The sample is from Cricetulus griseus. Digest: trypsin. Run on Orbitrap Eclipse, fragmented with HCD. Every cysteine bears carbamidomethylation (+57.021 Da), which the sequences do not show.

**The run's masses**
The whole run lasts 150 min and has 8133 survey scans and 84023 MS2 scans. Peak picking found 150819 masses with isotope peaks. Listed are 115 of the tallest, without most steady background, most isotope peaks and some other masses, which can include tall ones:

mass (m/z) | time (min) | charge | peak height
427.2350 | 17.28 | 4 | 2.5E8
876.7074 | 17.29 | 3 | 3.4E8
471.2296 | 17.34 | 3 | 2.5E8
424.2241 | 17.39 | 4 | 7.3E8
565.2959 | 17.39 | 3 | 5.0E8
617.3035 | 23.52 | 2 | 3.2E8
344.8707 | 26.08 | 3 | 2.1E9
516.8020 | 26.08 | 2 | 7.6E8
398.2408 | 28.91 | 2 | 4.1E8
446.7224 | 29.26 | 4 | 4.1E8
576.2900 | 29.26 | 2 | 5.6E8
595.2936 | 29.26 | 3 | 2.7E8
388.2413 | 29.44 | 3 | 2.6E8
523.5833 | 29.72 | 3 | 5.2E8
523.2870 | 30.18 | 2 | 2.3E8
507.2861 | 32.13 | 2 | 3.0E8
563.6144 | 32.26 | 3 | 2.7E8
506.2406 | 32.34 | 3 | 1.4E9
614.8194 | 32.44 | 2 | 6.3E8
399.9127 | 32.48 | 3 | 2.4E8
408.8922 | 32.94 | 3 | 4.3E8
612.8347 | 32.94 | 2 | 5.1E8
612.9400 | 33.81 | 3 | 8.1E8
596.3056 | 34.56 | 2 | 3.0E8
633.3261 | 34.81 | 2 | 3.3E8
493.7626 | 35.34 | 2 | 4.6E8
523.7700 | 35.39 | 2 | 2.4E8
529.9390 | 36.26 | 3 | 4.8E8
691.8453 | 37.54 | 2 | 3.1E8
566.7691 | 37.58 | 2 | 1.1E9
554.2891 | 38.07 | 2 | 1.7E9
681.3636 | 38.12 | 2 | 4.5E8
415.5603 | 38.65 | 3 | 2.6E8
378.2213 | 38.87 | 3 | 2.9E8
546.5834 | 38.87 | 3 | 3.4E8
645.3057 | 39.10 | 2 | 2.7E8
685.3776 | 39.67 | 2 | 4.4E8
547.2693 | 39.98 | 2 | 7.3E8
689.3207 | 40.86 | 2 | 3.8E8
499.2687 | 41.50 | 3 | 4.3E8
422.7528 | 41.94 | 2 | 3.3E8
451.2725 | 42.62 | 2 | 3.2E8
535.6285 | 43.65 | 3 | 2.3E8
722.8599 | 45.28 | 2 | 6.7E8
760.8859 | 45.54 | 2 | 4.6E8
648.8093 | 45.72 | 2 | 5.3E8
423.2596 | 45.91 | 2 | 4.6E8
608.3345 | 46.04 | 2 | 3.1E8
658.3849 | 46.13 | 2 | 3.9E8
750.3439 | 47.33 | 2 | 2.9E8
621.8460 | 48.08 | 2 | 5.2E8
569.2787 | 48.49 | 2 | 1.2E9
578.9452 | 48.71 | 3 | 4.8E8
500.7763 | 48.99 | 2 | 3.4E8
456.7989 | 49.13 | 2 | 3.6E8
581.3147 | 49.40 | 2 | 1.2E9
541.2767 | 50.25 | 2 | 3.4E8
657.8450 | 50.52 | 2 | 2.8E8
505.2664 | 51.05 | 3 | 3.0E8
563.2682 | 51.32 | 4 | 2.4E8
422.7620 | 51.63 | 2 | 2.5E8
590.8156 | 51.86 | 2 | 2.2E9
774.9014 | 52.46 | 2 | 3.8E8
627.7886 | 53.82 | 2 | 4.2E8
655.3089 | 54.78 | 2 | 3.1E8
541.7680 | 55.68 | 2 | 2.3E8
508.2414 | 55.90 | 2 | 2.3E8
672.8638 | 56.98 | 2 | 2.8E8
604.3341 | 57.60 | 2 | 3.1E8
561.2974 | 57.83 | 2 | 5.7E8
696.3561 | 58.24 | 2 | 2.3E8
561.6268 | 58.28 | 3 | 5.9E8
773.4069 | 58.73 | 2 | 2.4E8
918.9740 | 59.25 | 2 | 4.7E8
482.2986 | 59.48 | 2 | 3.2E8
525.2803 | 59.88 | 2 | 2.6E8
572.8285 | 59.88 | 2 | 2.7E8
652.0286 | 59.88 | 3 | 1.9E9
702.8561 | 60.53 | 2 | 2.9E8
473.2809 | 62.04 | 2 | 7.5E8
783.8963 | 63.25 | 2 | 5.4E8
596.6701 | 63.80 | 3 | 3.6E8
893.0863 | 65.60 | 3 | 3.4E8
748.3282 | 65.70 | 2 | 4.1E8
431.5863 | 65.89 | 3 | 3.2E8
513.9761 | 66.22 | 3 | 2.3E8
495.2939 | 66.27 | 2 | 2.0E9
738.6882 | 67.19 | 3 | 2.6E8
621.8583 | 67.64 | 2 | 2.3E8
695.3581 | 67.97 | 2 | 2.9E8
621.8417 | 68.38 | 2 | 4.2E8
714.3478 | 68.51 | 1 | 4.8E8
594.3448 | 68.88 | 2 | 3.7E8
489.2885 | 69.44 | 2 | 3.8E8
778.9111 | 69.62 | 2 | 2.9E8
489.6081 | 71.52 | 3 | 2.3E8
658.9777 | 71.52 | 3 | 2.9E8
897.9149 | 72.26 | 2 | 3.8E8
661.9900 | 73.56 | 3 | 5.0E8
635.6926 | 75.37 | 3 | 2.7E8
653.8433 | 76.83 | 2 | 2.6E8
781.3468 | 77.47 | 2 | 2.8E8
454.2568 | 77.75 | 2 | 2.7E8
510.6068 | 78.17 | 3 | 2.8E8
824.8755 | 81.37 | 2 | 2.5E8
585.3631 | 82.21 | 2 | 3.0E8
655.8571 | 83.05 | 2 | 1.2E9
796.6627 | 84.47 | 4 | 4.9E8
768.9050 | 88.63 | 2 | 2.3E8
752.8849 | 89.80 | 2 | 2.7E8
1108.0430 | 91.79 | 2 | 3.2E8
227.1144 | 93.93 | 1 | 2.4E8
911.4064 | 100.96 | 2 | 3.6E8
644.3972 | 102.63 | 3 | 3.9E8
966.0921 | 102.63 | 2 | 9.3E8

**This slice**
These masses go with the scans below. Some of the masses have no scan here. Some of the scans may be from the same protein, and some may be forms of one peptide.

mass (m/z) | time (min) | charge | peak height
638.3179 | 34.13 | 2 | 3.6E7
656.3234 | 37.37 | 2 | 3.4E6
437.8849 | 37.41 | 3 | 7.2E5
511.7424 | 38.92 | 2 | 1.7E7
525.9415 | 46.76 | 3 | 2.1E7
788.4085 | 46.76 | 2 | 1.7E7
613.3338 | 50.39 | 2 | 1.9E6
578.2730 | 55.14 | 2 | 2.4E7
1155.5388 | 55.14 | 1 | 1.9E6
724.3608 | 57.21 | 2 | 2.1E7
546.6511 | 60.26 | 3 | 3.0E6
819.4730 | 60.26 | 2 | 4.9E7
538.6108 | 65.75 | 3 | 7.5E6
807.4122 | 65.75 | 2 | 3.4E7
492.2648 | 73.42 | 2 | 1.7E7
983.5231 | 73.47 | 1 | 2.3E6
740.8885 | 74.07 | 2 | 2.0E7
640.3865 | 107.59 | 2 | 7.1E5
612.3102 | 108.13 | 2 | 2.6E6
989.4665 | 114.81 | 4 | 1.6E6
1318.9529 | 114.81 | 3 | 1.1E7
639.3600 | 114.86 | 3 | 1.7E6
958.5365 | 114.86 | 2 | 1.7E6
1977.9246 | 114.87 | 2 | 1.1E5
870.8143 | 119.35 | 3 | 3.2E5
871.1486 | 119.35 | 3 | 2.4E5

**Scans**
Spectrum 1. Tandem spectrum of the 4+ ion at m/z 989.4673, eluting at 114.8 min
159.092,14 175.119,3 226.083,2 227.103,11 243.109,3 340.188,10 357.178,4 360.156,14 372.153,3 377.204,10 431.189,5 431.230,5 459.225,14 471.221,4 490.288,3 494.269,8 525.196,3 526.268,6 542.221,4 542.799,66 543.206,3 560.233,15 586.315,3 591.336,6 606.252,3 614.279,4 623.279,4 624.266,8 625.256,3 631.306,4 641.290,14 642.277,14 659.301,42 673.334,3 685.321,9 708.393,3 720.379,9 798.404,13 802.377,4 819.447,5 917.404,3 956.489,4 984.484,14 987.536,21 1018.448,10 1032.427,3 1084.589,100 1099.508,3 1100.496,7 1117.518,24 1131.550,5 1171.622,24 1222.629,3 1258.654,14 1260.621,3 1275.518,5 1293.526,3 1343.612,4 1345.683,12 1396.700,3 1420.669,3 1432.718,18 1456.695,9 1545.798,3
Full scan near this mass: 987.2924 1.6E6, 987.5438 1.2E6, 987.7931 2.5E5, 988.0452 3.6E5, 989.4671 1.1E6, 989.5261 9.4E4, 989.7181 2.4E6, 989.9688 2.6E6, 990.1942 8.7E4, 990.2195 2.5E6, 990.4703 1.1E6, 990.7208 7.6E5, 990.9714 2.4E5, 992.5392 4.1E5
Interpreted peaks:
377.204,y3 +TEK
490.288,y4 +I
591.336,y5 +T
720.379,y6 +E
819.447,y7 +V
987.536,y9 +PA
494.269,y9++
1084.589,y10 +P
542.799,y10++
1171.622,y11 +S
586.315,y11++
1258.654,y12 +S
1345.683,y13 +S
1432.718,y14 +S
1545.798,y15 +L
431.189,b4
560.233,b5 +E
659.301,b6 +V
1018.448,b9 +PFD
1117.518,b10 +V
1343.612,b12 +PE
1456.695,b13 +L
542.221,b5-H2O
543.206,b5-NH3
641.290,b6-H2O
642.277,b6-NH3
1099.508,b10-H2O
1100.496,b10-NH3
631.306,a6
227.103,PE internal
243.109,NQ internal
340.188,PEL internal
357.178,QEV internal
360.156,PFD internal
372.153,NQE internal
459.225,VPFD internal
471.221,NQEV internal
526.268,PELW internal
673.334,PELWF internal
685.321,PFDVPE internal
802.377,PELWFE internal
159.092,immonium W
Top hit: TSNQEVPFDVPELWFEDDSSSLSSSSPPAVETITEK
How sure: 99%
Source protein: Leucine-rich PPR motif-containing protein, mitochondrial (Lrpprc, G3GV47)

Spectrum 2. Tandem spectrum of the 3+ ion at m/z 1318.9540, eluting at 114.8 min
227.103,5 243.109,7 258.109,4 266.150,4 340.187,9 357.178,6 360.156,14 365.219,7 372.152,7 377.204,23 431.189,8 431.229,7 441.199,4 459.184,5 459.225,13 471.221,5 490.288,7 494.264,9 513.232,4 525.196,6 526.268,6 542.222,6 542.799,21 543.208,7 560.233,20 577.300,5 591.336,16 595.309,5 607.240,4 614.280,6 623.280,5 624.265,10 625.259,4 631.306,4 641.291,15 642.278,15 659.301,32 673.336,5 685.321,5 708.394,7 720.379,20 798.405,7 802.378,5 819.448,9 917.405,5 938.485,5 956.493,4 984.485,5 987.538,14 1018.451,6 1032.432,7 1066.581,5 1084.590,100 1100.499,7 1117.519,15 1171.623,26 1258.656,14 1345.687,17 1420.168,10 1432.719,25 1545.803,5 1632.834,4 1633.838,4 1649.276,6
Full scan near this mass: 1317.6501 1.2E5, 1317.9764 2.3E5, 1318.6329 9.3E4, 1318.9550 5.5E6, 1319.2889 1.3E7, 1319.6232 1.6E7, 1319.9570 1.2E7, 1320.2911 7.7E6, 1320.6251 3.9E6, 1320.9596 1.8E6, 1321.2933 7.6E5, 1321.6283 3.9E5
The same neutral mass as scan 1, in a different charge state and at about the same time. Recurring here: that scan's y9, y10, y10++, y11, y12, y13, y14 and y15.
Interpreted peaks:
377.204,y3 +TEK
490.288,y4 +I
591.336,y5 +T
720.379,y6 +E
819.448,y7 +V
987.538,y9 +PA
1084.590,y10 +P
542.799,y10++
1171.623,y11 +S
1258.656,y12 +S
1345.687,y13 +S
1432.719,y14 +S
1545.803,y15 +L
1632.834,y16 +S
431.189,b4
560.233,b5 +E
659.301,b6 +V
1018.451,b9 +PFD
1117.519,b10 +V
1066.581,y10-H2O
542.222,b5-H2O
543.208,b5-NH3
641.291,b6-H2O
642.278,b6-NH3
1100.499,b10-NH3
631.306,a6
227.103,PE internal
243.109,NQ internal
258.109,QE internal
266.150,PPA internal
340.187,PEL internal
357.178,QEV internal
360.156,PFD internal
365.219,PPAV internal
372.152,NQE internal
441.199,DVPE internal
459.184,SNQE internal
459.225,VPFD internal
471.221,NQEV internal
494.264,PPAVE internal
526.268,PELW internal
595.309,PPAVET internal
673.336,PELWF internal
685.321,PFDVPE internal
802.378,PELWFE internal
1633.838,y16 isotope
Top hit: TSNQEVPFDVPELWFEDDSSSLSSSSPPAVETITEK
How sure: 99%
Source protein: Leucine-rich PPR motif-containing protein, mitochondrial (Lrpprc, G3GV47)

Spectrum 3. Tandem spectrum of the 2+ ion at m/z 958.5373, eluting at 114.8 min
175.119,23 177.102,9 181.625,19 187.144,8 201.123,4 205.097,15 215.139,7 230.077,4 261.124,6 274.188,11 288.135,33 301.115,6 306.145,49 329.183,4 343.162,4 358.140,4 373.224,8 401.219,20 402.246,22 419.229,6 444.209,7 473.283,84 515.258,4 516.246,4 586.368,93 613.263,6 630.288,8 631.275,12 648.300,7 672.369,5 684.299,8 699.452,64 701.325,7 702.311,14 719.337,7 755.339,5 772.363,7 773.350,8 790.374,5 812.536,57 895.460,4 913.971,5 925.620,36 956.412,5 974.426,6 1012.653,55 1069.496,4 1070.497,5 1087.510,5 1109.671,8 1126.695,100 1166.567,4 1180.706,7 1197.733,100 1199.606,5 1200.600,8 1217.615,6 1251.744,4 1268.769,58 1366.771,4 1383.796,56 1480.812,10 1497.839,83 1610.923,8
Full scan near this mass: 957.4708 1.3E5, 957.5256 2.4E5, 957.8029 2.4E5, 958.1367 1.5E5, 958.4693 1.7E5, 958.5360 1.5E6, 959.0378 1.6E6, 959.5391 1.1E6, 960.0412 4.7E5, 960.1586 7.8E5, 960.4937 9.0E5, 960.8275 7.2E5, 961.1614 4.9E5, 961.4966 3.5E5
Interpreted peaks:
175.119,y1 +R
274.188,y2 +V
402.246,y3 +Q
473.283,y4 +A
586.368,y5 +I
699.452,y6 +I
812.536,y7 +L
925.620,y8 +L
1012.653,y9 +S
1126.695,y10 +N
1197.733,y11 +A
1268.769,y12 +A
1383.796,y13 +D
1497.839,y14 +N
1610.923,y15 +L
205.097,b2 +GF
306.145,b3 +T
419.229,b4 +L
648.300,b6 +ND
719.337,b7 +A
790.374,b8 +A
1217.615,b12
1109.671,y10-NH3
1180.706,y11-NH3
1251.744,y12-NH3
1366.771,y13-NH3
1480.812,y14-NH3
288.135,b3-H2O
401.219,b4-H2O
515.258,b5-H2O
516.246,b5-NH3
630.288,b6-H2O
631.275,b6-NH3
701.325,b7-H2O
702.311,b7-NH3
772.363,b8-H2O
773.350,b8-NH3
974.426,b10-NH3
1087.510,b11-NH3
1199.606,b12-H2O
1200.600,b12-NH3
177.102,a2
187.144,TL-CO internal
201.123,SL internal
215.139,TL internal
230.077,ND internal
301.115,NDA internal
329.183,TLN internal
343.162,LND internal
444.209,TLND internal
Top hit: GFTLNDAANSLLIIAQVR
How sure: 99%
Source protein: Leucine-rich PPR motif-containing protein, mitochondrial (Lrpprc, G3GV47)

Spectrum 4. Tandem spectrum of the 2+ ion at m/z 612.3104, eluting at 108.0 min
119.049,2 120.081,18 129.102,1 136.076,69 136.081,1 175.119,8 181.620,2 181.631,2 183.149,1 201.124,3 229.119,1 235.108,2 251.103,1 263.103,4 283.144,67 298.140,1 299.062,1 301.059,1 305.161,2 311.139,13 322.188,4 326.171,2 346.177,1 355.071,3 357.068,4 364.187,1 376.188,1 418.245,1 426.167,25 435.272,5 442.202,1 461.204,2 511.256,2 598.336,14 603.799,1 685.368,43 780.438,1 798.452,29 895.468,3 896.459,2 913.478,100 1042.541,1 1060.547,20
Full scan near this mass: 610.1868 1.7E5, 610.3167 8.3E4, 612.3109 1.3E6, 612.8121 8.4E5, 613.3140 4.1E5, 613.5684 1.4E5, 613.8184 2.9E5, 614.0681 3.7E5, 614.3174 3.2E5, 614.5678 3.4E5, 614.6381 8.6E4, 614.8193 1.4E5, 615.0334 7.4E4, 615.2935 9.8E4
Interpreted peaks:
175.119,y1 +R
322.188,y2 +F
435.272,y3 +L
598.336,y4 +Y
685.368,y5 +S
798.452,y6 +L
913.478,y7 +D
1060.547,y8 +F
311.139,b2 +YF
426.167,b3 +D
305.161,y2-NH3
418.245,y3-NH3
780.438,y6-H2O
895.468,y7-H2O
896.459,y7-NH3
1042.541,y8-H2O
283.144,a2
603.799,p-NH3++
201.124,LS internal
229.119,DL internal
235.108,FD-CO internal
251.103,SY internal
263.103,FD internal
346.177,LSY-H2O internal
364.187,LSY internal
376.188,FDL internal
511.256,SYLF internal
120.081,immonium F
136.076,immonium Y
Top hit: YFDLSYLFR
How sure: 99%
Source protein: Leucine-rich PPR motif-containing protein, mitochondrial (Lrpprc, G3GV47)

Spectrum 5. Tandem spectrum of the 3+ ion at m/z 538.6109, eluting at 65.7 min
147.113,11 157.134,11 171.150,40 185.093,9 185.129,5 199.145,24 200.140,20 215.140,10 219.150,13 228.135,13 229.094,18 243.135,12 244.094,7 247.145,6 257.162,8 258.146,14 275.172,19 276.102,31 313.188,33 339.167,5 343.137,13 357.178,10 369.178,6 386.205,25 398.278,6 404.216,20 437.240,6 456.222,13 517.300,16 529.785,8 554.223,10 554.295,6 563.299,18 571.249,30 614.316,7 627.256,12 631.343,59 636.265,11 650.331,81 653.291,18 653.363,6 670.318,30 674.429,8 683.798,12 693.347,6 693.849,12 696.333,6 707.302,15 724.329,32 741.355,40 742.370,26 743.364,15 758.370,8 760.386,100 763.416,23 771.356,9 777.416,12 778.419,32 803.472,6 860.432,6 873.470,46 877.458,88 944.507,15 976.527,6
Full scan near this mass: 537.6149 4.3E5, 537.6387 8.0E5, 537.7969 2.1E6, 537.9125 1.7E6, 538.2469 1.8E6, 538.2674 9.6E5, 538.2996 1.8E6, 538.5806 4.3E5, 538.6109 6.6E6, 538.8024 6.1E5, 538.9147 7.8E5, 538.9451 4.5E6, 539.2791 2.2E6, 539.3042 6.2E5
Interpreted peaks:
147.113,y1 +K
275.172,y2 +Q
404.216,y3 +E
517.300,y4 +I
631.343,y5 +N
760.386,y6 +E
873.470,y7 +I
437.240,y7++
944.507,y8 +A
229.094,b2 +NN
343.137,b3 +N
456.222,b4 +I
571.249,b5 +D
670.318,b6 +V
741.355,b7 +A
257.162,y2-H2O
258.146,y2-NH3
386.205,y3-H2O
614.316,y5-NH3
742.370,y6-H2O
743.364,y6-NH3
554.223,b5-NH3
653.291,b6-NH3
724.329,b7-NH3
157.134,AI-CO internal
185.129,AI internal
200.140,NI-CO internal
215.140,IE-CO internal
228.135,NI internal
243.135,IE internal
244.094,EN internal
339.167,IEN-H2O internal
357.178,IEN internal
Top hit: NNNIDVAIENIEQK
How sure: 99%
Source protein: Leucine-rich PPR motif-containing protein, mitochondrial (Lrpprc, G3GV47)
Another precursor seems to contribute: VVNISSMLGR (2+), giving b2 199.145, b3 313.188, y5 563.299, y6 650.331, y7 763.416, y8 877.458, y9 976.527

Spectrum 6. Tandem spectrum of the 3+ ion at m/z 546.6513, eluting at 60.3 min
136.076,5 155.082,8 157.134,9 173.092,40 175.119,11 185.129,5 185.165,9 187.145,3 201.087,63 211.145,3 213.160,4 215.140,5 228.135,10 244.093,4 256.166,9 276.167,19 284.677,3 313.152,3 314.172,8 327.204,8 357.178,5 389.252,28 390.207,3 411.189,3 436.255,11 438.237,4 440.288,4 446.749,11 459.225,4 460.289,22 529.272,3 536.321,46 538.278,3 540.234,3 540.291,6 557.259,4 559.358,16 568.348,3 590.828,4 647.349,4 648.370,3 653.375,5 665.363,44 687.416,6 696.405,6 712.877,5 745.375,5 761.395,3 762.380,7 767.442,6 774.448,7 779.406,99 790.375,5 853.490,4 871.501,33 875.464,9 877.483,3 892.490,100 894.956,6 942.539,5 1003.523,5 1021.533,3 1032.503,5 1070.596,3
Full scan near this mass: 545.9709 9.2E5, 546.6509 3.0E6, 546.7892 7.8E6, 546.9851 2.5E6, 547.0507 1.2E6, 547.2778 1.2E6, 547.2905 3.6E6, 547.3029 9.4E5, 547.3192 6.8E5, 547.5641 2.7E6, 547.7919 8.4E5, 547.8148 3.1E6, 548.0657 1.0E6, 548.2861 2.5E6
Interpreted peaks:
175.119,y1 +R
276.167,y2 +T
389.252,y3 +I
460.289,y4 +A
559.358,y5 +V
687.416,y6 +Q
774.448,y7 +S
871.501,y8 +P
436.255,y8++
942.539,y9 +A
1070.596,y10 +Q
256.166,b3 +AAL
327.204,b4 +A
440.288,b5 +L
568.348,b6 +Q
696.405,b7 +Q
767.442,b8 +A
853.490,y8-H2O
590.828,y11-H2O++
313.152,PSQ internal
Top hit: AALALQQAPSQVAITR
How sure: 99%
Source protein: Leucine-rich PPR motif-containing protein, mitochondrial (Lrpprc, G3GV47)
Another precursor seems to contribute: AELNEFLTR (2+), giving b2 201.087, b3 314.172, y4 536.321, b5 557.259, y5 665.363, y6 779.406, y7 892.490, y8 1021.533

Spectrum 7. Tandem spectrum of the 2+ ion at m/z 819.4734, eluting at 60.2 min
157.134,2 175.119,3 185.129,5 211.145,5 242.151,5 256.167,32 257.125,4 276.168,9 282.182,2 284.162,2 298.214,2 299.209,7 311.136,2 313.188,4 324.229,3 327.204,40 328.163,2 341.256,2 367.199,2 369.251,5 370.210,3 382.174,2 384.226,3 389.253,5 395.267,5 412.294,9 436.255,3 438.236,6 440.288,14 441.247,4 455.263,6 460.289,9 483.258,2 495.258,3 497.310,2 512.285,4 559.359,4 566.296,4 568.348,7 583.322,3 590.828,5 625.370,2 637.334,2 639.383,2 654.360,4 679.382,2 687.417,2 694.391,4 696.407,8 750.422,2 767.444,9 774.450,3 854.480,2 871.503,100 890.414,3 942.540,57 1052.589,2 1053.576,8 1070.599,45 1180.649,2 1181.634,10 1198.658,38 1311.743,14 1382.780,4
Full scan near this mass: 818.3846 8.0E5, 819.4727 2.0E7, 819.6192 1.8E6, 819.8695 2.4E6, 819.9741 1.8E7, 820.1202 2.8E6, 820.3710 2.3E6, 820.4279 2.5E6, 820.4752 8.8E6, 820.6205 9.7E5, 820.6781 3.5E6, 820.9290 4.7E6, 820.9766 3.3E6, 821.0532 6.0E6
The same neutral mass as scan 6, at another charge and at about the same time. The peaks in common include scan 6's y4, y5, y6, y7, y8, y8++, y9 and y10.
Interpreted peaks:
175.119,y1 +R
276.168,y2 +T
389.253,y3 +I
460.289,y4 +A
559.359,y5 +V
687.417,y6 +Q
774.450,y7 +S
871.503,y8 +P
436.255,y8++
942.540,y9 +A
1070.599,y10 +Q
1198.658,y11 +Q
1311.743,y12 +L
1382.780,y13 +A
256.167,b3 +AAL
327.204,b4 +A
440.288,b5 +L
568.348,b6 +Q
696.407,b7 +Q
767.444,b8 +A
854.480,y8-NH3
1052.589,y10-H2O
1053.576,y10-NH3
1180.649,y11-H2O
1181.634,y11-NH3
590.828,y11-H2O++
679.382,b7-NH3
750.422,b8-NH3
299.209,a4
412.294,a5
157.134,AL-CO internal
185.129,AL internal
242.151,LQ internal
257.125,QQ internal
298.214,LAL internal
313.188,ALQ internal
328.163,QQA internal
369.251,ALAL internal
370.210,LQQ internal
441.247,ALQQ internal
483.258,PSQVA internal
Top hit: AALALQQAPSQVAITR
How sure: 99%
Source protein: Leucine-rich PPR motif-containing protein, mitochondrial (Lrpprc, G3GV47)

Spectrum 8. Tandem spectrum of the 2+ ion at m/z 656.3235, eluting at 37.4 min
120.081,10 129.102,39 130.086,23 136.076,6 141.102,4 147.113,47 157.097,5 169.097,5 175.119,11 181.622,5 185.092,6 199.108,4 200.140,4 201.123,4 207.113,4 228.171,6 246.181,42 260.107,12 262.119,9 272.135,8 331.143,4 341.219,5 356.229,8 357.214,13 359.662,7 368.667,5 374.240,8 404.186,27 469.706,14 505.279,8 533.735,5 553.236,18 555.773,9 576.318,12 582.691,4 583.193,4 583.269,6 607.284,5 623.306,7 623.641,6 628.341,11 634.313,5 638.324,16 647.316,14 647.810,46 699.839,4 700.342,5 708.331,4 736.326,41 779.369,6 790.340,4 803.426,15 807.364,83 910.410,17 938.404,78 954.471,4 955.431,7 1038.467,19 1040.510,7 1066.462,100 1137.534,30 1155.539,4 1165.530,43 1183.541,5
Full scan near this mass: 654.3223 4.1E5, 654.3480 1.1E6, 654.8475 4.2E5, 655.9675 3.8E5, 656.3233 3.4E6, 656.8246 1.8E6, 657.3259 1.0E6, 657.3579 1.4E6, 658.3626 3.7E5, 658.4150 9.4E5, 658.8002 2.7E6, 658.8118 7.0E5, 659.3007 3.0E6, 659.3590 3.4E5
Interpreted peaks:
147.113,y1 +K
246.181,y2 +V
374.240,y3 +Q
505.279,y4 +M
576.318,y5 +A
1040.510,y9
1155.539,y10 +D
272.135,b2 +RD
607.284,b5 +SFT
736.326,b6 +E
368.667,b6++
807.364,b7 +A
404.186,b7++
938.404,b8 +M
469.706,b8++
1066.462,b9 +Q
533.735,b9++
1165.530,b10 +V
583.269,b10++
129.102,y1-H2O
130.086,y1-NH3
228.171,y2-H2O
356.229,y3-H2O
357.214,y3-NH3
1137.534,y10-H2O
359.662,b6-H2O++
790.340,b7-NH3
708.331,a6
779.369,a7
910.410,a8
1038.467,a9
647.316,p-H2O++
647.810,p-NH3++
260.107,MQ internal
331.143,AMQ internal
120.081,immonium F
Top hit: RDSFTEAMQVK
How sure: 99%
Source protein: Leucine-rich PPR motif-containing protein, mitochondrial (Lrpprc, G3GV47)

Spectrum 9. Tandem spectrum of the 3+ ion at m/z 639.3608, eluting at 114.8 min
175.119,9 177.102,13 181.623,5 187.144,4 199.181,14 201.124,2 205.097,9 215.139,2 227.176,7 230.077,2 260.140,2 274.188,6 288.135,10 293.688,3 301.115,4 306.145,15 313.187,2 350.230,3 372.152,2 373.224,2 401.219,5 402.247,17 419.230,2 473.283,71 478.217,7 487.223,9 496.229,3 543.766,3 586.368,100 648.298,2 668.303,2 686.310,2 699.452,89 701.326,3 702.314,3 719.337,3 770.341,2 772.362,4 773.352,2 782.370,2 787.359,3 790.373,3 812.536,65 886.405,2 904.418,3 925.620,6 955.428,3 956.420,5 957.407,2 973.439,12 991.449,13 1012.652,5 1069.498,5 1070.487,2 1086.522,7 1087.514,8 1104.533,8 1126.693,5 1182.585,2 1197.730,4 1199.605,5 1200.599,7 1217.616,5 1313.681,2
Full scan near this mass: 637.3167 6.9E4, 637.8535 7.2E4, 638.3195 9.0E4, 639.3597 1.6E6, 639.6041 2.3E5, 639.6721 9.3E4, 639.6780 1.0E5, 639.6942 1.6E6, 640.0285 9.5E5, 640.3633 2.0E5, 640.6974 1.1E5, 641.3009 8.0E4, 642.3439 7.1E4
Same neutral mass as scan 3, at another charge and at about the same time. Recurring here: scan 3's y4, y5, y6, y7, y8, y9, y10 and y11.
Interpreted peaks:
175.119,y1 +R
274.188,y2 +V
402.247,y3 +Q
473.283,y4 +A
586.368,y5 +I
293.688,y5++
699.452,y6 +I
350.230,y6++
812.536,y7 +L
925.620,y8 +L
1012.652,y9 +S
1126.693,y10 +N
1197.730,y11 +A
205.097,b2 +GF
306.145,b3 +T
419.230,b4 +L
648.298,b6 +ND
719.337,b7 +A
790.373,b8 +A
904.418,b9 +N
991.449,b10 +S
1104.533,b11 +L
1217.616,b12 +L
288.135,b3-H2O
401.219,b4-H2O
701.326,b7-H2O
702.314,b7-NH3
772.362,b8-H2O
773.352,b8-NH3
886.405,b9-H2O
973.439,b10-H2O
1086.522,b11-H2O
1087.514,b11-NH3
1199.605,b12-H2O
1200.599,b12-NH3
1313.681,b13-NH3
177.102,a2
187.144,TL-CO internal
199.181,LL-CO internal
201.124,SL internal
215.139,TL internal
227.176,LL internal
230.077,ND internal
301.115,NDA internal
313.187,IAQ internal
372.152,NDAA internal
Top hit: GFTLNDAANSLLIIAQVR
How sure: 99%
Source protein: Leucine-rich PPR motif-containing protein, mitochondrial (Lrpprc, G3GV47)

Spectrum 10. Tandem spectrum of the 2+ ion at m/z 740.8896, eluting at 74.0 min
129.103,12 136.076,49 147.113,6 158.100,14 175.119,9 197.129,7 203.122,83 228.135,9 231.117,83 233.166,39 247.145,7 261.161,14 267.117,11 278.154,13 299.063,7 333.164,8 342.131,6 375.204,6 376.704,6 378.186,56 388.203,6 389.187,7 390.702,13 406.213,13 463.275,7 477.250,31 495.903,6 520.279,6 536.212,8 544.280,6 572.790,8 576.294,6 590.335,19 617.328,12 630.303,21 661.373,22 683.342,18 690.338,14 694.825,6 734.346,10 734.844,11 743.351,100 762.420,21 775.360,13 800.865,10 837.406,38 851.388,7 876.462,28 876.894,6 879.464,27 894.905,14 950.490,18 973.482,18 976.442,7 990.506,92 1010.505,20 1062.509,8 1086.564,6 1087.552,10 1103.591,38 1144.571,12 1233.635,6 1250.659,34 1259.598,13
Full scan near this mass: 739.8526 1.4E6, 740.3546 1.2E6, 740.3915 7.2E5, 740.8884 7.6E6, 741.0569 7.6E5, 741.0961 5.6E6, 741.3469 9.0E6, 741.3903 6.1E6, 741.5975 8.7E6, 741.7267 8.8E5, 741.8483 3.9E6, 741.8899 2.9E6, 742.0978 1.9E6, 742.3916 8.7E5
Interpreted peaks:
147.113,y1 +K
278.154,y2 +M
406.213,y3 +Q
477.250,y4 +A
590.335,y5 +L
661.373,y6 +A
762.420,y7 +T
876.462,y8 +N
990.506,y9 +N
1103.591,y10 +I
1250.659,y11 +F
231.117,b2 +MV
378.186,b3 +F
129.103,y1-H2O
388.203,y3-H2O
389.187,y3-NH3
973.482,y9-NH3
1086.564,y10-NH3
1233.635,y11-NH3
203.122,a2
228.135,IN internal
233.166,FI-CO internal
247.145,VF internal
261.161,FI internal
375.204,FIN internal
Top hit: MVFINNTALAQMK
How sure: 99%
Source protein: Leucine-rich PPR motif-containing protein, mitochondrial (Lrpprc, G3GV47)

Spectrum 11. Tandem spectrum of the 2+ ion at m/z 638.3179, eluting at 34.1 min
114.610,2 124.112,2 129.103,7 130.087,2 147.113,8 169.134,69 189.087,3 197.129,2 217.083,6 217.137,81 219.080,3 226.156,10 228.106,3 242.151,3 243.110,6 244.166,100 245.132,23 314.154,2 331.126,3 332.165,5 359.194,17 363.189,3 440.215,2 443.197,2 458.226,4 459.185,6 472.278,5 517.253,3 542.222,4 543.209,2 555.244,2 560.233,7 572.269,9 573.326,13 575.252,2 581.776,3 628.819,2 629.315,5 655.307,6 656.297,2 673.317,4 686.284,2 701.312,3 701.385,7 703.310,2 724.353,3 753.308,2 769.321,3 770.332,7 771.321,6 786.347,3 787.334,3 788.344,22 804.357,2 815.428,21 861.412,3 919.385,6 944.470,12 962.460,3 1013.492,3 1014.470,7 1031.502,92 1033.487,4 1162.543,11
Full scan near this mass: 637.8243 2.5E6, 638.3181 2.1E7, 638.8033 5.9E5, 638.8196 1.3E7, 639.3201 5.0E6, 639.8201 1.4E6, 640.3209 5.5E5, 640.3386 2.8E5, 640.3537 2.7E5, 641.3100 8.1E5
Interpreted peaks:
147.113,y1 +K
244.166,y2 +P
359.194,y3 +D
472.278,y4 +I
573.326,y5 +T
701.385,y6 +Q
815.428,y7 +N
944.470,y8 +E
1031.502,y9 +S
1162.543,y10 +M
581.776,y10++
245.132,b2 +LM
332.165,b3 +S
575.252,b5 +EN
703.310,b6 +Q
804.357,b7 +T
129.103,y1-H2O
130.087,y1-NH3
226.156,y2-H2O
1013.492,y9-H2O
314.154,b3-H2O
443.197,b4-H2O
686.284,b6-NH3
786.347,b7-H2O
787.334,b7-NH3
217.137,a2
629.315,p-H2O++
189.087,SE-CO internal
217.083,SE internal
219.080,MS internal
243.110,NQ internal
331.126,SEN internal
458.226,QTID internal
459.185,SENQ internal
Top hit: LMSENQTIDPK
How sure: 99%
Source protein: Leucine-rich PPR motif-containing protein, mitochondrial (Lrpprc, G3GV47)

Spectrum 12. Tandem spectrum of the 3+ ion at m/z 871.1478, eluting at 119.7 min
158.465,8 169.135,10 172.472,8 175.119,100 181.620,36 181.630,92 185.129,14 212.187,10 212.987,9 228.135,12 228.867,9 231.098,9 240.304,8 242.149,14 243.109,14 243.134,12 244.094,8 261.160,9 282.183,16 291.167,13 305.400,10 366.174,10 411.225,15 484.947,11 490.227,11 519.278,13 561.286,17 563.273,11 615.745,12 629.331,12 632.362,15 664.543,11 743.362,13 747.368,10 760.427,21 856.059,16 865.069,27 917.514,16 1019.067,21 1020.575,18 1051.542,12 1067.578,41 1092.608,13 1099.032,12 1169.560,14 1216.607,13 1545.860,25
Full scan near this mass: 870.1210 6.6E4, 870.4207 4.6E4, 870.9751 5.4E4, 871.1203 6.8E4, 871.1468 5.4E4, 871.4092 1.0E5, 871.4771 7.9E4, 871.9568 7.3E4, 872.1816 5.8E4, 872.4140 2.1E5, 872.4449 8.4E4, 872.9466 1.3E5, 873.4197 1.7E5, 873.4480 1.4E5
Interpreted peaks:
291.167,y3 +SGK
519.278,y5 +LD
632.362,y6 +L
760.427,y7 +Q
1020.575,y9 +FL
1545.860,y14
1019.067,y18++
1092.608,y19++ +F
185.129,b2 +LA
Top hit: LANQFSIYKPVTDLFLQLLDSGK picked at isotope +1
How sure: 90%
Source protein: Leucine-rich PPR motif-containing protein, mitochondrial (Lrpprc, G3GV47)

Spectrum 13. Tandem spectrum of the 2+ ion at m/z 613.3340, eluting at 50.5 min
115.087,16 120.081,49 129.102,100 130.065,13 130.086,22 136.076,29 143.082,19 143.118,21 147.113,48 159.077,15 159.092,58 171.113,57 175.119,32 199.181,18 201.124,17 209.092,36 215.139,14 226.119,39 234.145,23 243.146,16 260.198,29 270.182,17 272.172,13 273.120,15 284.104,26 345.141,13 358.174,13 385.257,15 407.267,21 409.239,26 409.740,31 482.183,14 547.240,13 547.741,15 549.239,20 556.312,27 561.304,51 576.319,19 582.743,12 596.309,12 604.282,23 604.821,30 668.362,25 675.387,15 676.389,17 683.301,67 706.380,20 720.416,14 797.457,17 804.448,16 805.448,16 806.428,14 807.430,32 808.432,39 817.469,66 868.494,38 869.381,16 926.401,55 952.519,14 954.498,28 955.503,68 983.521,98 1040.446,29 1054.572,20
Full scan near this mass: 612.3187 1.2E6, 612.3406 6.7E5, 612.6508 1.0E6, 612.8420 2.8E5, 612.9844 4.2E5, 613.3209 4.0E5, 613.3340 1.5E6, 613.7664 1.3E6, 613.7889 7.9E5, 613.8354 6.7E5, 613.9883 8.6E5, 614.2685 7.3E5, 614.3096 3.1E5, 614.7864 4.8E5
Interpreted peaks:
147.113,y1 +K
260.198,y2 +L
407.267,y3 +F
797.457,y6 +YNI
868.494,y7 +A
983.521,y8 +D
556.312,y9++ +K
243.146,b2 +NK
358.174,b3 +D
129.102,y1-H2O
130.086,y1-NH3
226.119,b2-NH3
604.821,p-NH3++
120.081,immonium F
136.076,immonium Y
Top hit: NKDAYNIFLK
How sure: 99%
Source protein: Leucine-rich PPR motif-containing protein, mitochondrial (Lrpprc, G3GV47)

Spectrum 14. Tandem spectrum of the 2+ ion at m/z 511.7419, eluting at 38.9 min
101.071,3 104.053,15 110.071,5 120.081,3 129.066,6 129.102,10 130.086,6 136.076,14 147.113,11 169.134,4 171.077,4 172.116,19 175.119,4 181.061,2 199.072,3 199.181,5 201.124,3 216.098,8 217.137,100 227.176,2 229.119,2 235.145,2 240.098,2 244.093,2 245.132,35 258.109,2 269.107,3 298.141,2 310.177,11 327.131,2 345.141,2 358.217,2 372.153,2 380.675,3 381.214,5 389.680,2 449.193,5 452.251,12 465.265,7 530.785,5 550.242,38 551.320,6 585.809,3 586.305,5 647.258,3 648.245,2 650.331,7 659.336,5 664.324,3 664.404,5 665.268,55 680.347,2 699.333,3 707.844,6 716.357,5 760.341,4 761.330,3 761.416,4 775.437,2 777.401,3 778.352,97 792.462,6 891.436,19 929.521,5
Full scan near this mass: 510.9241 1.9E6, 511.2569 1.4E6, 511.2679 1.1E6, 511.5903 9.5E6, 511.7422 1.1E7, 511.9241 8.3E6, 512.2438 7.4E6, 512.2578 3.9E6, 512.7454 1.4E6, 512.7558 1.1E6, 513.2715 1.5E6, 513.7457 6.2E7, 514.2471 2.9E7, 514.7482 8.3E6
Interpreted peaks:
175.119,y1 +R
449.193,y3 +CN
550.242,y4 +T
665.268,y5 +D
778.352,y6 +L
389.680,y6++
891.436,y7 +L
245.132,b2 +ML
358.217,b3 +L
647.258,y5-H2O
648.245,y5-NH3
760.341,y6-H2O
761.330,y6-NH3
380.675,y6-H2O++
217.137,a2
199.181,LL-CO internal
201.124,LD-CO internal
227.176,LL internal
229.119,LD internal
104.053,immonium M
Top hit: MLLDTCNR
How sure: 99%
Source protein: Leucine-rich PPR motif-containing protein, mitochondrial (Lrpprc, G3GV47)
Another precursor seems to contribute: TNEQMHQLVAAYK (3+), giving y1 147.113, b2 216.098, y2 310.177, b3 345.141, y3 381.214, y4 452.251, y5 551.320, y6 664.404, y7 792.462, y8 929.521

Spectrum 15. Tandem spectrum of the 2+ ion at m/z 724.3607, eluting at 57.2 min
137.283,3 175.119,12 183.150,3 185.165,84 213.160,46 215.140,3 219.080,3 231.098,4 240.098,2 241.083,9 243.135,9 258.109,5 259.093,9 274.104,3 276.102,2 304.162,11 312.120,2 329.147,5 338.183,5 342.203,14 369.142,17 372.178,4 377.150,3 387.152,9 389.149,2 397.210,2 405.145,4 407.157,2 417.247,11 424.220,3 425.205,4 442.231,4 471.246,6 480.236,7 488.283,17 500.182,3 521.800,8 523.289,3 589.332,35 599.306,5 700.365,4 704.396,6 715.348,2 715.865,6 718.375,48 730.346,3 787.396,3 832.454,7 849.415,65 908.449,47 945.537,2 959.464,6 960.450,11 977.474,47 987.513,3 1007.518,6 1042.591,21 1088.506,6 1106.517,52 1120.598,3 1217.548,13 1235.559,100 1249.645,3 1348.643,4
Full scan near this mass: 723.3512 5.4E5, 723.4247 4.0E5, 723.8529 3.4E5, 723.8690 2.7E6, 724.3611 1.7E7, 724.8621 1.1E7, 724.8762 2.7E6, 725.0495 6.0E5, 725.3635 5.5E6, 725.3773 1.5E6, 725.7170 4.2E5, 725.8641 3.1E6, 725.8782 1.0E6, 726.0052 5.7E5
Interpreted peaks:
175.119,y1 +R
304.162,y2 +E
417.247,y3 +L
488.283,y4 +A
589.332,y5 +T
718.375,y6 +E
849.415,y7 +M
977.474,y8 +Q
1106.517,y9 +E
1235.559,y10 +E
1348.643,y11 +I
213.160,b2 +VI
342.203,b3 +E
471.246,b4 +E
599.306,b5 +Q
730.346,b6 +M
700.365,y6-H2O
959.464,y8-H2O
480.236,y8-H2O++
1088.506,y9-H2O
1217.548,y10-H2O
185.165,a2
715.348,p-H2O++
215.140,IE-CO internal
231.098,ET internal
240.098,EQ-H2O internal
241.083,EE-H2O internal
243.135,IE internal
258.109,EQ internal
259.093,EE internal
369.142,EEQ-H2O internal
372.178,IEE internal
387.152,EEQ internal
389.149,EQM internal
Top hit: VIEEQMETALER
How sure: 99%
Source protein: Leucine-rich PPR motif-containing protein, mitochondrial (Lrpprc, G3GV47)
Another precursor seems to contribute: QAELVPATVSDYR (2+), giving b3 329.147, y2 338.183, b4 442.231, y8 908.449, y9 1007.518, y10 1120.598, y11 1249.645

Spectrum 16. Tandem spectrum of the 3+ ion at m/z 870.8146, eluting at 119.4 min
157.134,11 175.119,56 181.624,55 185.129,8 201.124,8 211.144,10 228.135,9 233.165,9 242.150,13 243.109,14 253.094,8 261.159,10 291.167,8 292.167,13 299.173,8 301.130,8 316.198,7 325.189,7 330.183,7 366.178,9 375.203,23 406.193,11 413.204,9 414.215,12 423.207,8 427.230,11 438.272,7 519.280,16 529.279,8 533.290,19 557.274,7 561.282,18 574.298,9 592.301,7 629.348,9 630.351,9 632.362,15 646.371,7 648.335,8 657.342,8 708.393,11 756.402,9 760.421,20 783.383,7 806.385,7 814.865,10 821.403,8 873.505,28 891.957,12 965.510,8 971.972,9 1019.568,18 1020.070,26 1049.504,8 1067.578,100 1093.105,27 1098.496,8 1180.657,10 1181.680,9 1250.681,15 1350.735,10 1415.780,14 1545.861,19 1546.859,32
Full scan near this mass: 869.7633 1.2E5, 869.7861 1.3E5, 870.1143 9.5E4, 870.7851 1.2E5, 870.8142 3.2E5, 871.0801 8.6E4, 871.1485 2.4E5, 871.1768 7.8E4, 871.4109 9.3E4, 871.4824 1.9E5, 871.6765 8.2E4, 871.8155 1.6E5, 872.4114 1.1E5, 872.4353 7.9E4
Interpreted peaks:
291.167,y3 +SGK
406.193,y4 +D
519.280,y5 +L
632.362,y6 +L
760.421,y7 +Q
873.505,y8 +L
1545.861,y14
185.129,b2 +LA
299.173,b3 +N
427.230,b4 +Q
574.298,b5 +F
533.290,b9++
557.274,b5-NH3
756.402,b7-H2O
157.134,a2
413.204,PVTD internal
1546.859,y14 isotope
Top hit: LANQFSIYKPVTDLFLQLLDSGK
How sure: 99%
Source protein: Leucine-rich PPR motif-containing protein, mitochondrial (Lrpprc, G3GV47)

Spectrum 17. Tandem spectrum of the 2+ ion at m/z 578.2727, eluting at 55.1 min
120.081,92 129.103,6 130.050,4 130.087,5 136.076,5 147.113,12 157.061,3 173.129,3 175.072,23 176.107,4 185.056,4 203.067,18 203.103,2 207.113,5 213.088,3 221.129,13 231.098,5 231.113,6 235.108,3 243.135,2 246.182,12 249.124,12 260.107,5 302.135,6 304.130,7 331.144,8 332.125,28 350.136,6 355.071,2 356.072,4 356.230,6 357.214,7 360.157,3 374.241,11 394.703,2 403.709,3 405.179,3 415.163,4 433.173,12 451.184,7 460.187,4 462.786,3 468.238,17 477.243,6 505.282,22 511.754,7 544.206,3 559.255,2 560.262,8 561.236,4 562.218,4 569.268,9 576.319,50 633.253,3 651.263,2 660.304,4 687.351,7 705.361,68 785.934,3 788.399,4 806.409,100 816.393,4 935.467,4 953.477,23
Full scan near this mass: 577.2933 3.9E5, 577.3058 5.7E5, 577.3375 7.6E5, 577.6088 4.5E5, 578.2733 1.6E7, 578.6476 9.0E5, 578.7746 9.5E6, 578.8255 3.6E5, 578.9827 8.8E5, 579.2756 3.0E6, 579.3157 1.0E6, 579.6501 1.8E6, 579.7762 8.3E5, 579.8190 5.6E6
Relative to scan 8, the neutral mass is about 156.10 Da lighter. The peaks in common include that scan's y1, y2, y3, y4 and y5. Moved by the same mass: that scan's b5 to 451.184 (b4 here), b7 to 651.263 (b6 here).
Interpreted peaks:
147.113,y1 +K
246.182,y2 +V
374.241,y3 +Q
505.282,y4 +M
576.319,y5 +A
705.361,y6 +E
806.409,y7 +T
403.709,y7++
953.477,y8 +F
477.243,y8++
203.067,b2 +DS
350.136,b3 +F
451.184,b4 +T
651.263,b6 +EA
129.103,y1-H2O
130.087,y1-NH3
356.230,y3-H2O
357.214,y3-NH3
687.351,y6-H2O
788.399,y7-H2O
394.703,y7-H2O++
935.467,y8-H2O
468.238,y8-H2O++
511.754,y9-H2O++
185.056,b2-H2O
332.125,b3-H2O
433.173,b4-H2O
562.218,b5-H2O
633.253,b6-H2O
175.072,a2
569.268,p-H2O++
203.103,TE-CO internal
207.113,SF-CO internal
213.088,TE-H2O internal
221.129,FT-CO internal
231.098,TE internal
231.113,FT-H2O internal
235.108,SF internal
249.124,FT internal
260.107,MQ internal
302.135,TEA internal
331.144,AMQ internal
460.187,EAMQ internal
120.081,immonium F
Top hit: DSFTEAMQVK
How sure: 99%
Source protein: Leucine-rich PPR motif-containing protein, mitochondrial (Lrpprc, G3GV47)

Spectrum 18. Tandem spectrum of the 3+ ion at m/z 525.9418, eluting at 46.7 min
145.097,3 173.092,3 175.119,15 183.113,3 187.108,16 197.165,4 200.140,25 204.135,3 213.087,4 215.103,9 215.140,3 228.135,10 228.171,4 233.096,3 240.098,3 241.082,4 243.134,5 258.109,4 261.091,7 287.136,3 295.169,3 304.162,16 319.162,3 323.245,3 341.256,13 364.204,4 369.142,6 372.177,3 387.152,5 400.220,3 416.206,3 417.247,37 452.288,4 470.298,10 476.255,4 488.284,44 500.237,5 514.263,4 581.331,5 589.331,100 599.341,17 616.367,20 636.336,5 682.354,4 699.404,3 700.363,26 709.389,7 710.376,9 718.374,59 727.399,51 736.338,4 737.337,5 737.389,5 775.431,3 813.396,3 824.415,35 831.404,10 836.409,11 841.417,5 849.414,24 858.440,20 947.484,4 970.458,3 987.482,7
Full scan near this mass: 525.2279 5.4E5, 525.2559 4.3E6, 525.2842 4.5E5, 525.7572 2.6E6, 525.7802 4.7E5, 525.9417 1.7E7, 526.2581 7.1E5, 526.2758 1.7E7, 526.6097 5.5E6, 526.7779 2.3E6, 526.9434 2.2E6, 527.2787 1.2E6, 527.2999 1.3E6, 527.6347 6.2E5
Compared with scan 15, the neutral mass is about 128.10 Da heavier. Shared peaks include scan 15's y1, y2, y3, y4, y5, y6 and y7. Shifted by that mass: that scan's b2 to 341.256 (b3 here), b3 to 470.298 (b4 here), b4 to 599.341 (b5 here), b5 to 727.399 (b6 here), b6 to 858.440 (b7 here).
Interpreted peaks:
175.119,y1 +R
304.162,y2 +E
417.247,y3 +L
488.284,y4 +A
589.331,y5 +T
295.169,y5++
718.374,y6 +E
849.414,y7 +M
228.171,b2 +KV
341.256,b3 +I
470.298,b4 +E
599.341,b5 +E
727.399,b6 +Q
364.204,b6++
858.440,b7 +M
987.482,b8 +E
287.136,y2-NH3
400.220,y3-NH3
700.363,y6-H2O
831.404,y7-H2O
416.206,y7-H2O++
323.245,b3-H2O
452.288,b4-H2O
581.331,b5-H2O
709.389,b6-H2O
710.376,b6-NH3
841.417,b7-NH3
970.458,b8-NH3
699.404,a6
145.097,TA-CO internal
173.092,TA internal
215.140,IE-CO internal
233.096,ME-CO internal
240.098,EQ-H2O internal
243.134,IE internal
258.109,EQ internal
261.091,ME internal
369.142,EEQ-H2O internal
372.177,IEE internal
387.152,EEQ internal
500.237,IEEQ internal
Top hit: KVIEEQMETALER
How sure: 99%
Source protein: Leucine-rich PPR motif-containing protein, mitochondrial (Lrpprc, G3GV47)
Another precursor seems to contribute: NLSTFAVDGK (2+), giving y2 204.135, b2 228.135, y3 319.162, y6 636.336, y7 737.389, y8 824.415

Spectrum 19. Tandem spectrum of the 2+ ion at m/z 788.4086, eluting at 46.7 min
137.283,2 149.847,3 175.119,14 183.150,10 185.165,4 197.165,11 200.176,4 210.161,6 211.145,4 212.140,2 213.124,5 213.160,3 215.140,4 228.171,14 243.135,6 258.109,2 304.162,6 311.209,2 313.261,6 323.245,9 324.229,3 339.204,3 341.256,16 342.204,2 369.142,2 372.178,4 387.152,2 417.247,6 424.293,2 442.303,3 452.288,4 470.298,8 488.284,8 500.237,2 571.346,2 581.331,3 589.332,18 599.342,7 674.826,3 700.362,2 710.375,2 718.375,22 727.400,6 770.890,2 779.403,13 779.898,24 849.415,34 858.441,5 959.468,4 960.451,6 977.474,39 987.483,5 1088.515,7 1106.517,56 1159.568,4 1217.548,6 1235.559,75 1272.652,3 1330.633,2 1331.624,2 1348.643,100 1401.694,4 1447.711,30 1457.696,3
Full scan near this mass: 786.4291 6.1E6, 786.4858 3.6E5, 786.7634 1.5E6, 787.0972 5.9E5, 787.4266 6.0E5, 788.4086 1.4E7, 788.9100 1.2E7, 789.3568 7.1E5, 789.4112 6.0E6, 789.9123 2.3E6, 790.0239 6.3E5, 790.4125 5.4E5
Same neutral mass as scan 18, in a different charge state and at about the same time. The peaks in common include that scan's b8, y1, y2, y3, y4, y5, y6 and y7.
Interpreted peaks:
175.119,y1 +R
304.162,y2 +E
417.247,y3 +L
488.284,y4 +A
589.332,y5 +T
718.375,y6 +E
849.415,y7 +M
977.474,y8 +Q
1106.517,y9 +E
1235.559,y10 +E
1348.643,y11 +I
674.826,y11++
1447.711,y12 +V
228.171,b2 +KV
341.256,b3 +I
470.298,b4 +E
599.342,b5 +E
727.400,b6 +Q
858.441,b7 +M
987.483,b8 +E
1159.568,b10 +TA
1272.652,b11 +L
1401.694,b12 +E
700.362,y6-H2O
959.468,y8-H2O
960.451,y8-NH3
1217.548,y10-H2O
1330.633,y11-H2O
1331.624,y11-NH3
210.161,b2-H2O
211.145,b2-NH3
323.245,b3-H2O
324.229,b3-NH3
452.288,b4-H2O
581.331,b5-H2O
710.375,b6-NH3
200.176,a2
313.261,a3
442.303,a4
571.346,a5
779.403,p-H2O++
779.898,p-NH3++
185.165,VI-CO internal
213.160,VI internal
215.140,IE-CO internal
243.135,IE internal
258.109,EQ internal
342.204,VIE internal
369.142,EEQ-H2O internal
372.178,IEE internal
387.152,EEQ internal
500.237,IEEQ internal
Top hit: KVIEEQMETALER
How sure: 99%
Source protein: Leucine-rich PPR motif-containing protein, mitochondrial (Lrpprc, G3GV47)

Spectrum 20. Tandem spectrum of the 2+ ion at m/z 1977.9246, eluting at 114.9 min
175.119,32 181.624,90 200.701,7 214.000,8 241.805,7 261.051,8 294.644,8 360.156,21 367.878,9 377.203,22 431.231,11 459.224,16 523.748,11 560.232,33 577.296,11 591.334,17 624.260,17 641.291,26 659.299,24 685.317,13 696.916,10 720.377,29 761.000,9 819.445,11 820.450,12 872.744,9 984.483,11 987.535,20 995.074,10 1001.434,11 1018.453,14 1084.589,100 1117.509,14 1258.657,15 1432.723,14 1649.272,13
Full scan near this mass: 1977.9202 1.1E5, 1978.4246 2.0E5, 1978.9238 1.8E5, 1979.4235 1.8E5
The same neutral mass as scan 1, in a different charge state and at about the same time. Shared peaks include scan 1's y3, y5, y6, y7, y9, y10, y12 and y14.
Interpreted peaks:
377.203,y3 +TEK
591.334,y5 +TI
720.377,y6 +E
819.445,y7 +V
987.535,y9 +PA
1084.589,y10 +P
1258.657,y12 +SS
1432.723,y14 +SS
560.232,b5
659.299,b6 +V
1018.453,b9 +PFD
1117.509,b10 +V
641.291,b6-H2O
360.156,PFD internal
459.224,VPFD internal
685.317,PFDVPE internal
Top hit: TSNQEVPFDVPELWFEDDSSSLSSSSPPAVETITEK
How sure: 90%
Source protein: Leucine-rich PPR motif-containing protein, mitochondrial (Lrpprc, G3GV47)

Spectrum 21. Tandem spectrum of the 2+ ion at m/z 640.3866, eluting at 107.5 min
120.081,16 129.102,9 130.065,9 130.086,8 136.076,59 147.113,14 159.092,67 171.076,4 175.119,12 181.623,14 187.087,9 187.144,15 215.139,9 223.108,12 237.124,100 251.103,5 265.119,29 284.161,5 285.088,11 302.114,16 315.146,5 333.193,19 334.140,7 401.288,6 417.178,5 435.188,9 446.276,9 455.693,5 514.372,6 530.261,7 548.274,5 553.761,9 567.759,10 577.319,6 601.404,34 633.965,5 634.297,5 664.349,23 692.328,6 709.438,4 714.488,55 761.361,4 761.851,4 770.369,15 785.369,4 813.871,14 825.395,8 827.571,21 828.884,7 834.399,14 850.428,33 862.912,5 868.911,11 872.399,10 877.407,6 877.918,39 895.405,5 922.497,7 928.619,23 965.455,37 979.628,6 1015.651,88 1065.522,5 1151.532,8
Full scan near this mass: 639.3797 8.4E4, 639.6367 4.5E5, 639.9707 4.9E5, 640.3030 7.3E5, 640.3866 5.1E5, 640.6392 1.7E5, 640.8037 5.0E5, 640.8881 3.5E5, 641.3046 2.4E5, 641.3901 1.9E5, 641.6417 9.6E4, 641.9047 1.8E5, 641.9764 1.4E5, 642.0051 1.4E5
Interpreted peaks:
175.119,y1 +R
401.288,y3 +LL
514.372,y4 +L
601.404,y5 +S
714.488,y6 +I
827.571,y7 +L
928.619,y8 +T
1015.651,y9 +S
265.119,b2 +TY
334.140,b3-H2O
435.188,b4-H2O
548.274,b5-H2O
237.124,a2
187.144,TL-CO internal
215.139,TL internal
223.108,YS-CO internal
251.103,YS internal
136.076,immonium Y
Top hit: TYSTLISLLLR
How sure: 99%
Source protein: Leucine-rich PPR motif-containing protein, mitochondrial (Lrpprc, G3GV47)
Another precursor seems to contribute: GAWDWSMLWK (2+), giving y1 147.113, b3 315.146, y2 333.193, y3 446.276, y4 577.319, y5 664.349, y6 850.428, y7 965.455, y8 1151.532

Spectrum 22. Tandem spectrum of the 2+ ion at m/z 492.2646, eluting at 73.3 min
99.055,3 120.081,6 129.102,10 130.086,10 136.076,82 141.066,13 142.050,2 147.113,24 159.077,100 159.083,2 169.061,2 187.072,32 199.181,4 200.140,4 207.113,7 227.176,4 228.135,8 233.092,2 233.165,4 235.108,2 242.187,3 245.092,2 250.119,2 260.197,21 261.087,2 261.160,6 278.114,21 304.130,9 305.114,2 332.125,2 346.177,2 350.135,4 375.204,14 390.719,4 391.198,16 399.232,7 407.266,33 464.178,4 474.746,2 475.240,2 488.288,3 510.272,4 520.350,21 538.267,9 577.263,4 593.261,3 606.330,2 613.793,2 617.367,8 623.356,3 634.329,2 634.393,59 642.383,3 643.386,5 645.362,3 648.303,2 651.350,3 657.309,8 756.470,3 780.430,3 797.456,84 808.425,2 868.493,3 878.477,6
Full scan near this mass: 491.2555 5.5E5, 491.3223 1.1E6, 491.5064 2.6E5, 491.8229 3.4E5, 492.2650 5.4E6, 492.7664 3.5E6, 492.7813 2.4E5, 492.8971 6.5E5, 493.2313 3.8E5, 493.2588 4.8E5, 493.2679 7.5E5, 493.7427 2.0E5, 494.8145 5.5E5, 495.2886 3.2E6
Compared with scan 13, the neutral mass is about 242.14 Da lighter. The peaks in common include that scan's y1, y2, y3, y6 and y7.
Interpreted peaks:
147.113,y1 +K
260.197,y2 +L
407.266,y3 +F
520.350,y4 +I
634.393,y5 +N
797.456,y6 +Y
399.232,y6++
868.493,y7 +A
187.072,b2 +DA
350.135,b3 +Y
464.178,b4 +N
577.263,b5 +I
129.102,y1-H2O
130.086,y1-NH3
242.187,y2-H2O
617.367,y5-NH3
780.430,y6-NH3
390.719,y6-NH3++
169.061,b2-H2O
332.125,b3-H2O
159.077,a2
200.140,NI-CO internal
207.113,AY-CO internal
228.135,NI internal
233.165,IF-CO internal
235.108,AY internal
250.119,YN-CO internal
261.160,IF internal
278.114,YN internal
375.204,NIF internal
391.198,YNI internal
488.288,NIFL internal
538.267,YNIF internal
120.081,immonium F
136.076,immonium Y
Top hit: DAYNIFLK
How sure: 99%
Source protein: Leucine-rich PPR motif-containing protein, mitochondrial (Lrpprc, G3GV47)

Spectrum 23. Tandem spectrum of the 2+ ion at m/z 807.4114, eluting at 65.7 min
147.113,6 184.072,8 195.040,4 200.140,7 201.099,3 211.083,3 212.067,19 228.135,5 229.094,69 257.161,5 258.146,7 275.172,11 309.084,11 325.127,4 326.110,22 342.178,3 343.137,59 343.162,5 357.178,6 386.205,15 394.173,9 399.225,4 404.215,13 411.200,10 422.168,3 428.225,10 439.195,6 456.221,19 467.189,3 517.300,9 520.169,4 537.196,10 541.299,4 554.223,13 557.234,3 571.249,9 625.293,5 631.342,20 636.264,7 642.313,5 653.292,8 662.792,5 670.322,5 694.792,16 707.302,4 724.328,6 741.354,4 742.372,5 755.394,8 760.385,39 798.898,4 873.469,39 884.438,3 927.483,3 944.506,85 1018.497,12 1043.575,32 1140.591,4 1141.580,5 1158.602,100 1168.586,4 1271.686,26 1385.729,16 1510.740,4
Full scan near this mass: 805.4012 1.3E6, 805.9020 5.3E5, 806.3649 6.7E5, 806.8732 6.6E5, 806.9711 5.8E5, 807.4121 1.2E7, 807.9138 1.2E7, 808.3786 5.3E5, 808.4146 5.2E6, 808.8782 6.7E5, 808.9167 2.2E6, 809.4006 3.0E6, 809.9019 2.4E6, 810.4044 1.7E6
Same neutral mass as scan 5, at another charge and at about the same time. The peaks in common include scan 5's y1, y2, y3, y4, y5, y6, y7 and y8.
Interpreted peaks:
147.113,y1 +K
275.172,y2 +Q
404.215,y3 +E
517.300,y4 +I
631.342,y5 +N
760.385,y6 +E
873.469,y7 +I
944.506,y8 +A
1043.575,y9 +V
1158.602,y10 +D
1271.686,y11 +I
1385.729,y12 +N
229.094,b2 +NN
343.137,b3 +N
456.221,b4 +I
571.249,b5 +D
670.322,b6 +V
741.354,b7 +A
257.161,y2-H2O
258.146,y2-NH3
386.205,y3-H2O
742.372,y6-H2O
927.483,y8-NH3
1140.591,y10-H2O
1141.580,y10-NH3
211.083,b2-H2O
212.067,b2-NH3
325.127,b3-H2O
326.110,b3-NH3
439.195,b4-NH3
554.223,b5-NH3
653.292,b6-NH3
724.328,b7-NH3
201.099,a2
428.225,a4
798.898,p-NH3++
200.140,NI-CO internal
228.135,NI internal
342.178,NNI internal
343.162,NID internal
357.178,IEN internal
399.225,IDVA internal
Top hit: NNNIDVAIENIEQK
How sure: 99%
Source protein: Leucine-rich PPR motif-containing protein, mitochondrial (Lrpprc, G3GV47)

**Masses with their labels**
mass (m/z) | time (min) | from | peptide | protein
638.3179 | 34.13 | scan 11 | LMSENQTIDPK | Lrpprc
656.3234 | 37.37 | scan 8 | RDSFTEAMQVK | Lrpprc
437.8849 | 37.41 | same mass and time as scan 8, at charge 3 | RDSFTEAMQVK | Lrpprc
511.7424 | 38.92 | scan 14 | MLLDTCNR | Lrpprc
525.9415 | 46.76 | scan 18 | KVIEEQMETALER | Lrpprc
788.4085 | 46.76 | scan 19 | KVIEEQMETALER | Lrpprc
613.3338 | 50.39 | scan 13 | NKDAYNIFLK | Lrpprc
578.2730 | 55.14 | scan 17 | DSFTEAMQVK | Lrpprc
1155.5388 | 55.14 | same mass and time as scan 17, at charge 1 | DSFTEAMQVK | Lrpprc
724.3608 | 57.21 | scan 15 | VIEEQMETALER | Lrpprc
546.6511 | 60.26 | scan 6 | AALALQQAPSQVAITR | Lrpprc
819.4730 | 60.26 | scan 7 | AALALQQAPSQVAITR | Lrpprc
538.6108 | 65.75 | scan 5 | NNNIDVAIENIEQK | Lrpprc
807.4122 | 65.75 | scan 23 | NNNIDVAIENIEQK | Lrpprc
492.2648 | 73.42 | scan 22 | DAYNIFLK | Lrpprc
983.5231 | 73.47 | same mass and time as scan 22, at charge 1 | DAYNIFLK | Lrpprc
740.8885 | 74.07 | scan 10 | MVFINNTALAQMK | Lrpprc
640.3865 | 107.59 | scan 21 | TYSTLISLLLR | Lrpprc
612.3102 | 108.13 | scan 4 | YFDLSYLFR | Lrpprc
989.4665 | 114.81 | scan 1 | TSNQEVPFDVPELWFEDDSSSLSSSSPPAVETITEK | Lrpprc
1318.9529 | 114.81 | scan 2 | TSNQEVPFDVPELWFEDDSSSLSSSSPPAVETITEK | Lrpprc
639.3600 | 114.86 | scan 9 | GFTLNDAANSLLIIAQVR | Lrpprc
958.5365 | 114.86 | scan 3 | GFTLNDAANSLLIIAQVR | Lrpprc
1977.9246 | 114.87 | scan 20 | TSNQEVPFDVPELWFEDDSSSLSSSSPPAVETITEK | Lrpprc
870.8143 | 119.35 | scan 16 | LANQFSIYKPVTDLFLQLLDSGK | Lrpprc
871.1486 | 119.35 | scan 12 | LANQFSIYKPVTDLFLQLLDSGK picked at isotope +1 | Lrpprc

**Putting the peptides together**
- Scans 1, 2, 3, 4, 5, 6, 7, 8, 9, 10, 11, 12, 13, 14, 15, 16, 17, 18, 19, 20, 21, 22 and 23: 16 peptides of Leucine-rich PPR motif-containing protein, mitochondrial (Lrpprc, G3GV47). These scans cover residues 1001-1044, 1047-1056, 1068-1089, 1098-1115, 1128-1143, 1175-1234 and 1242-1264 of its 1392 residues.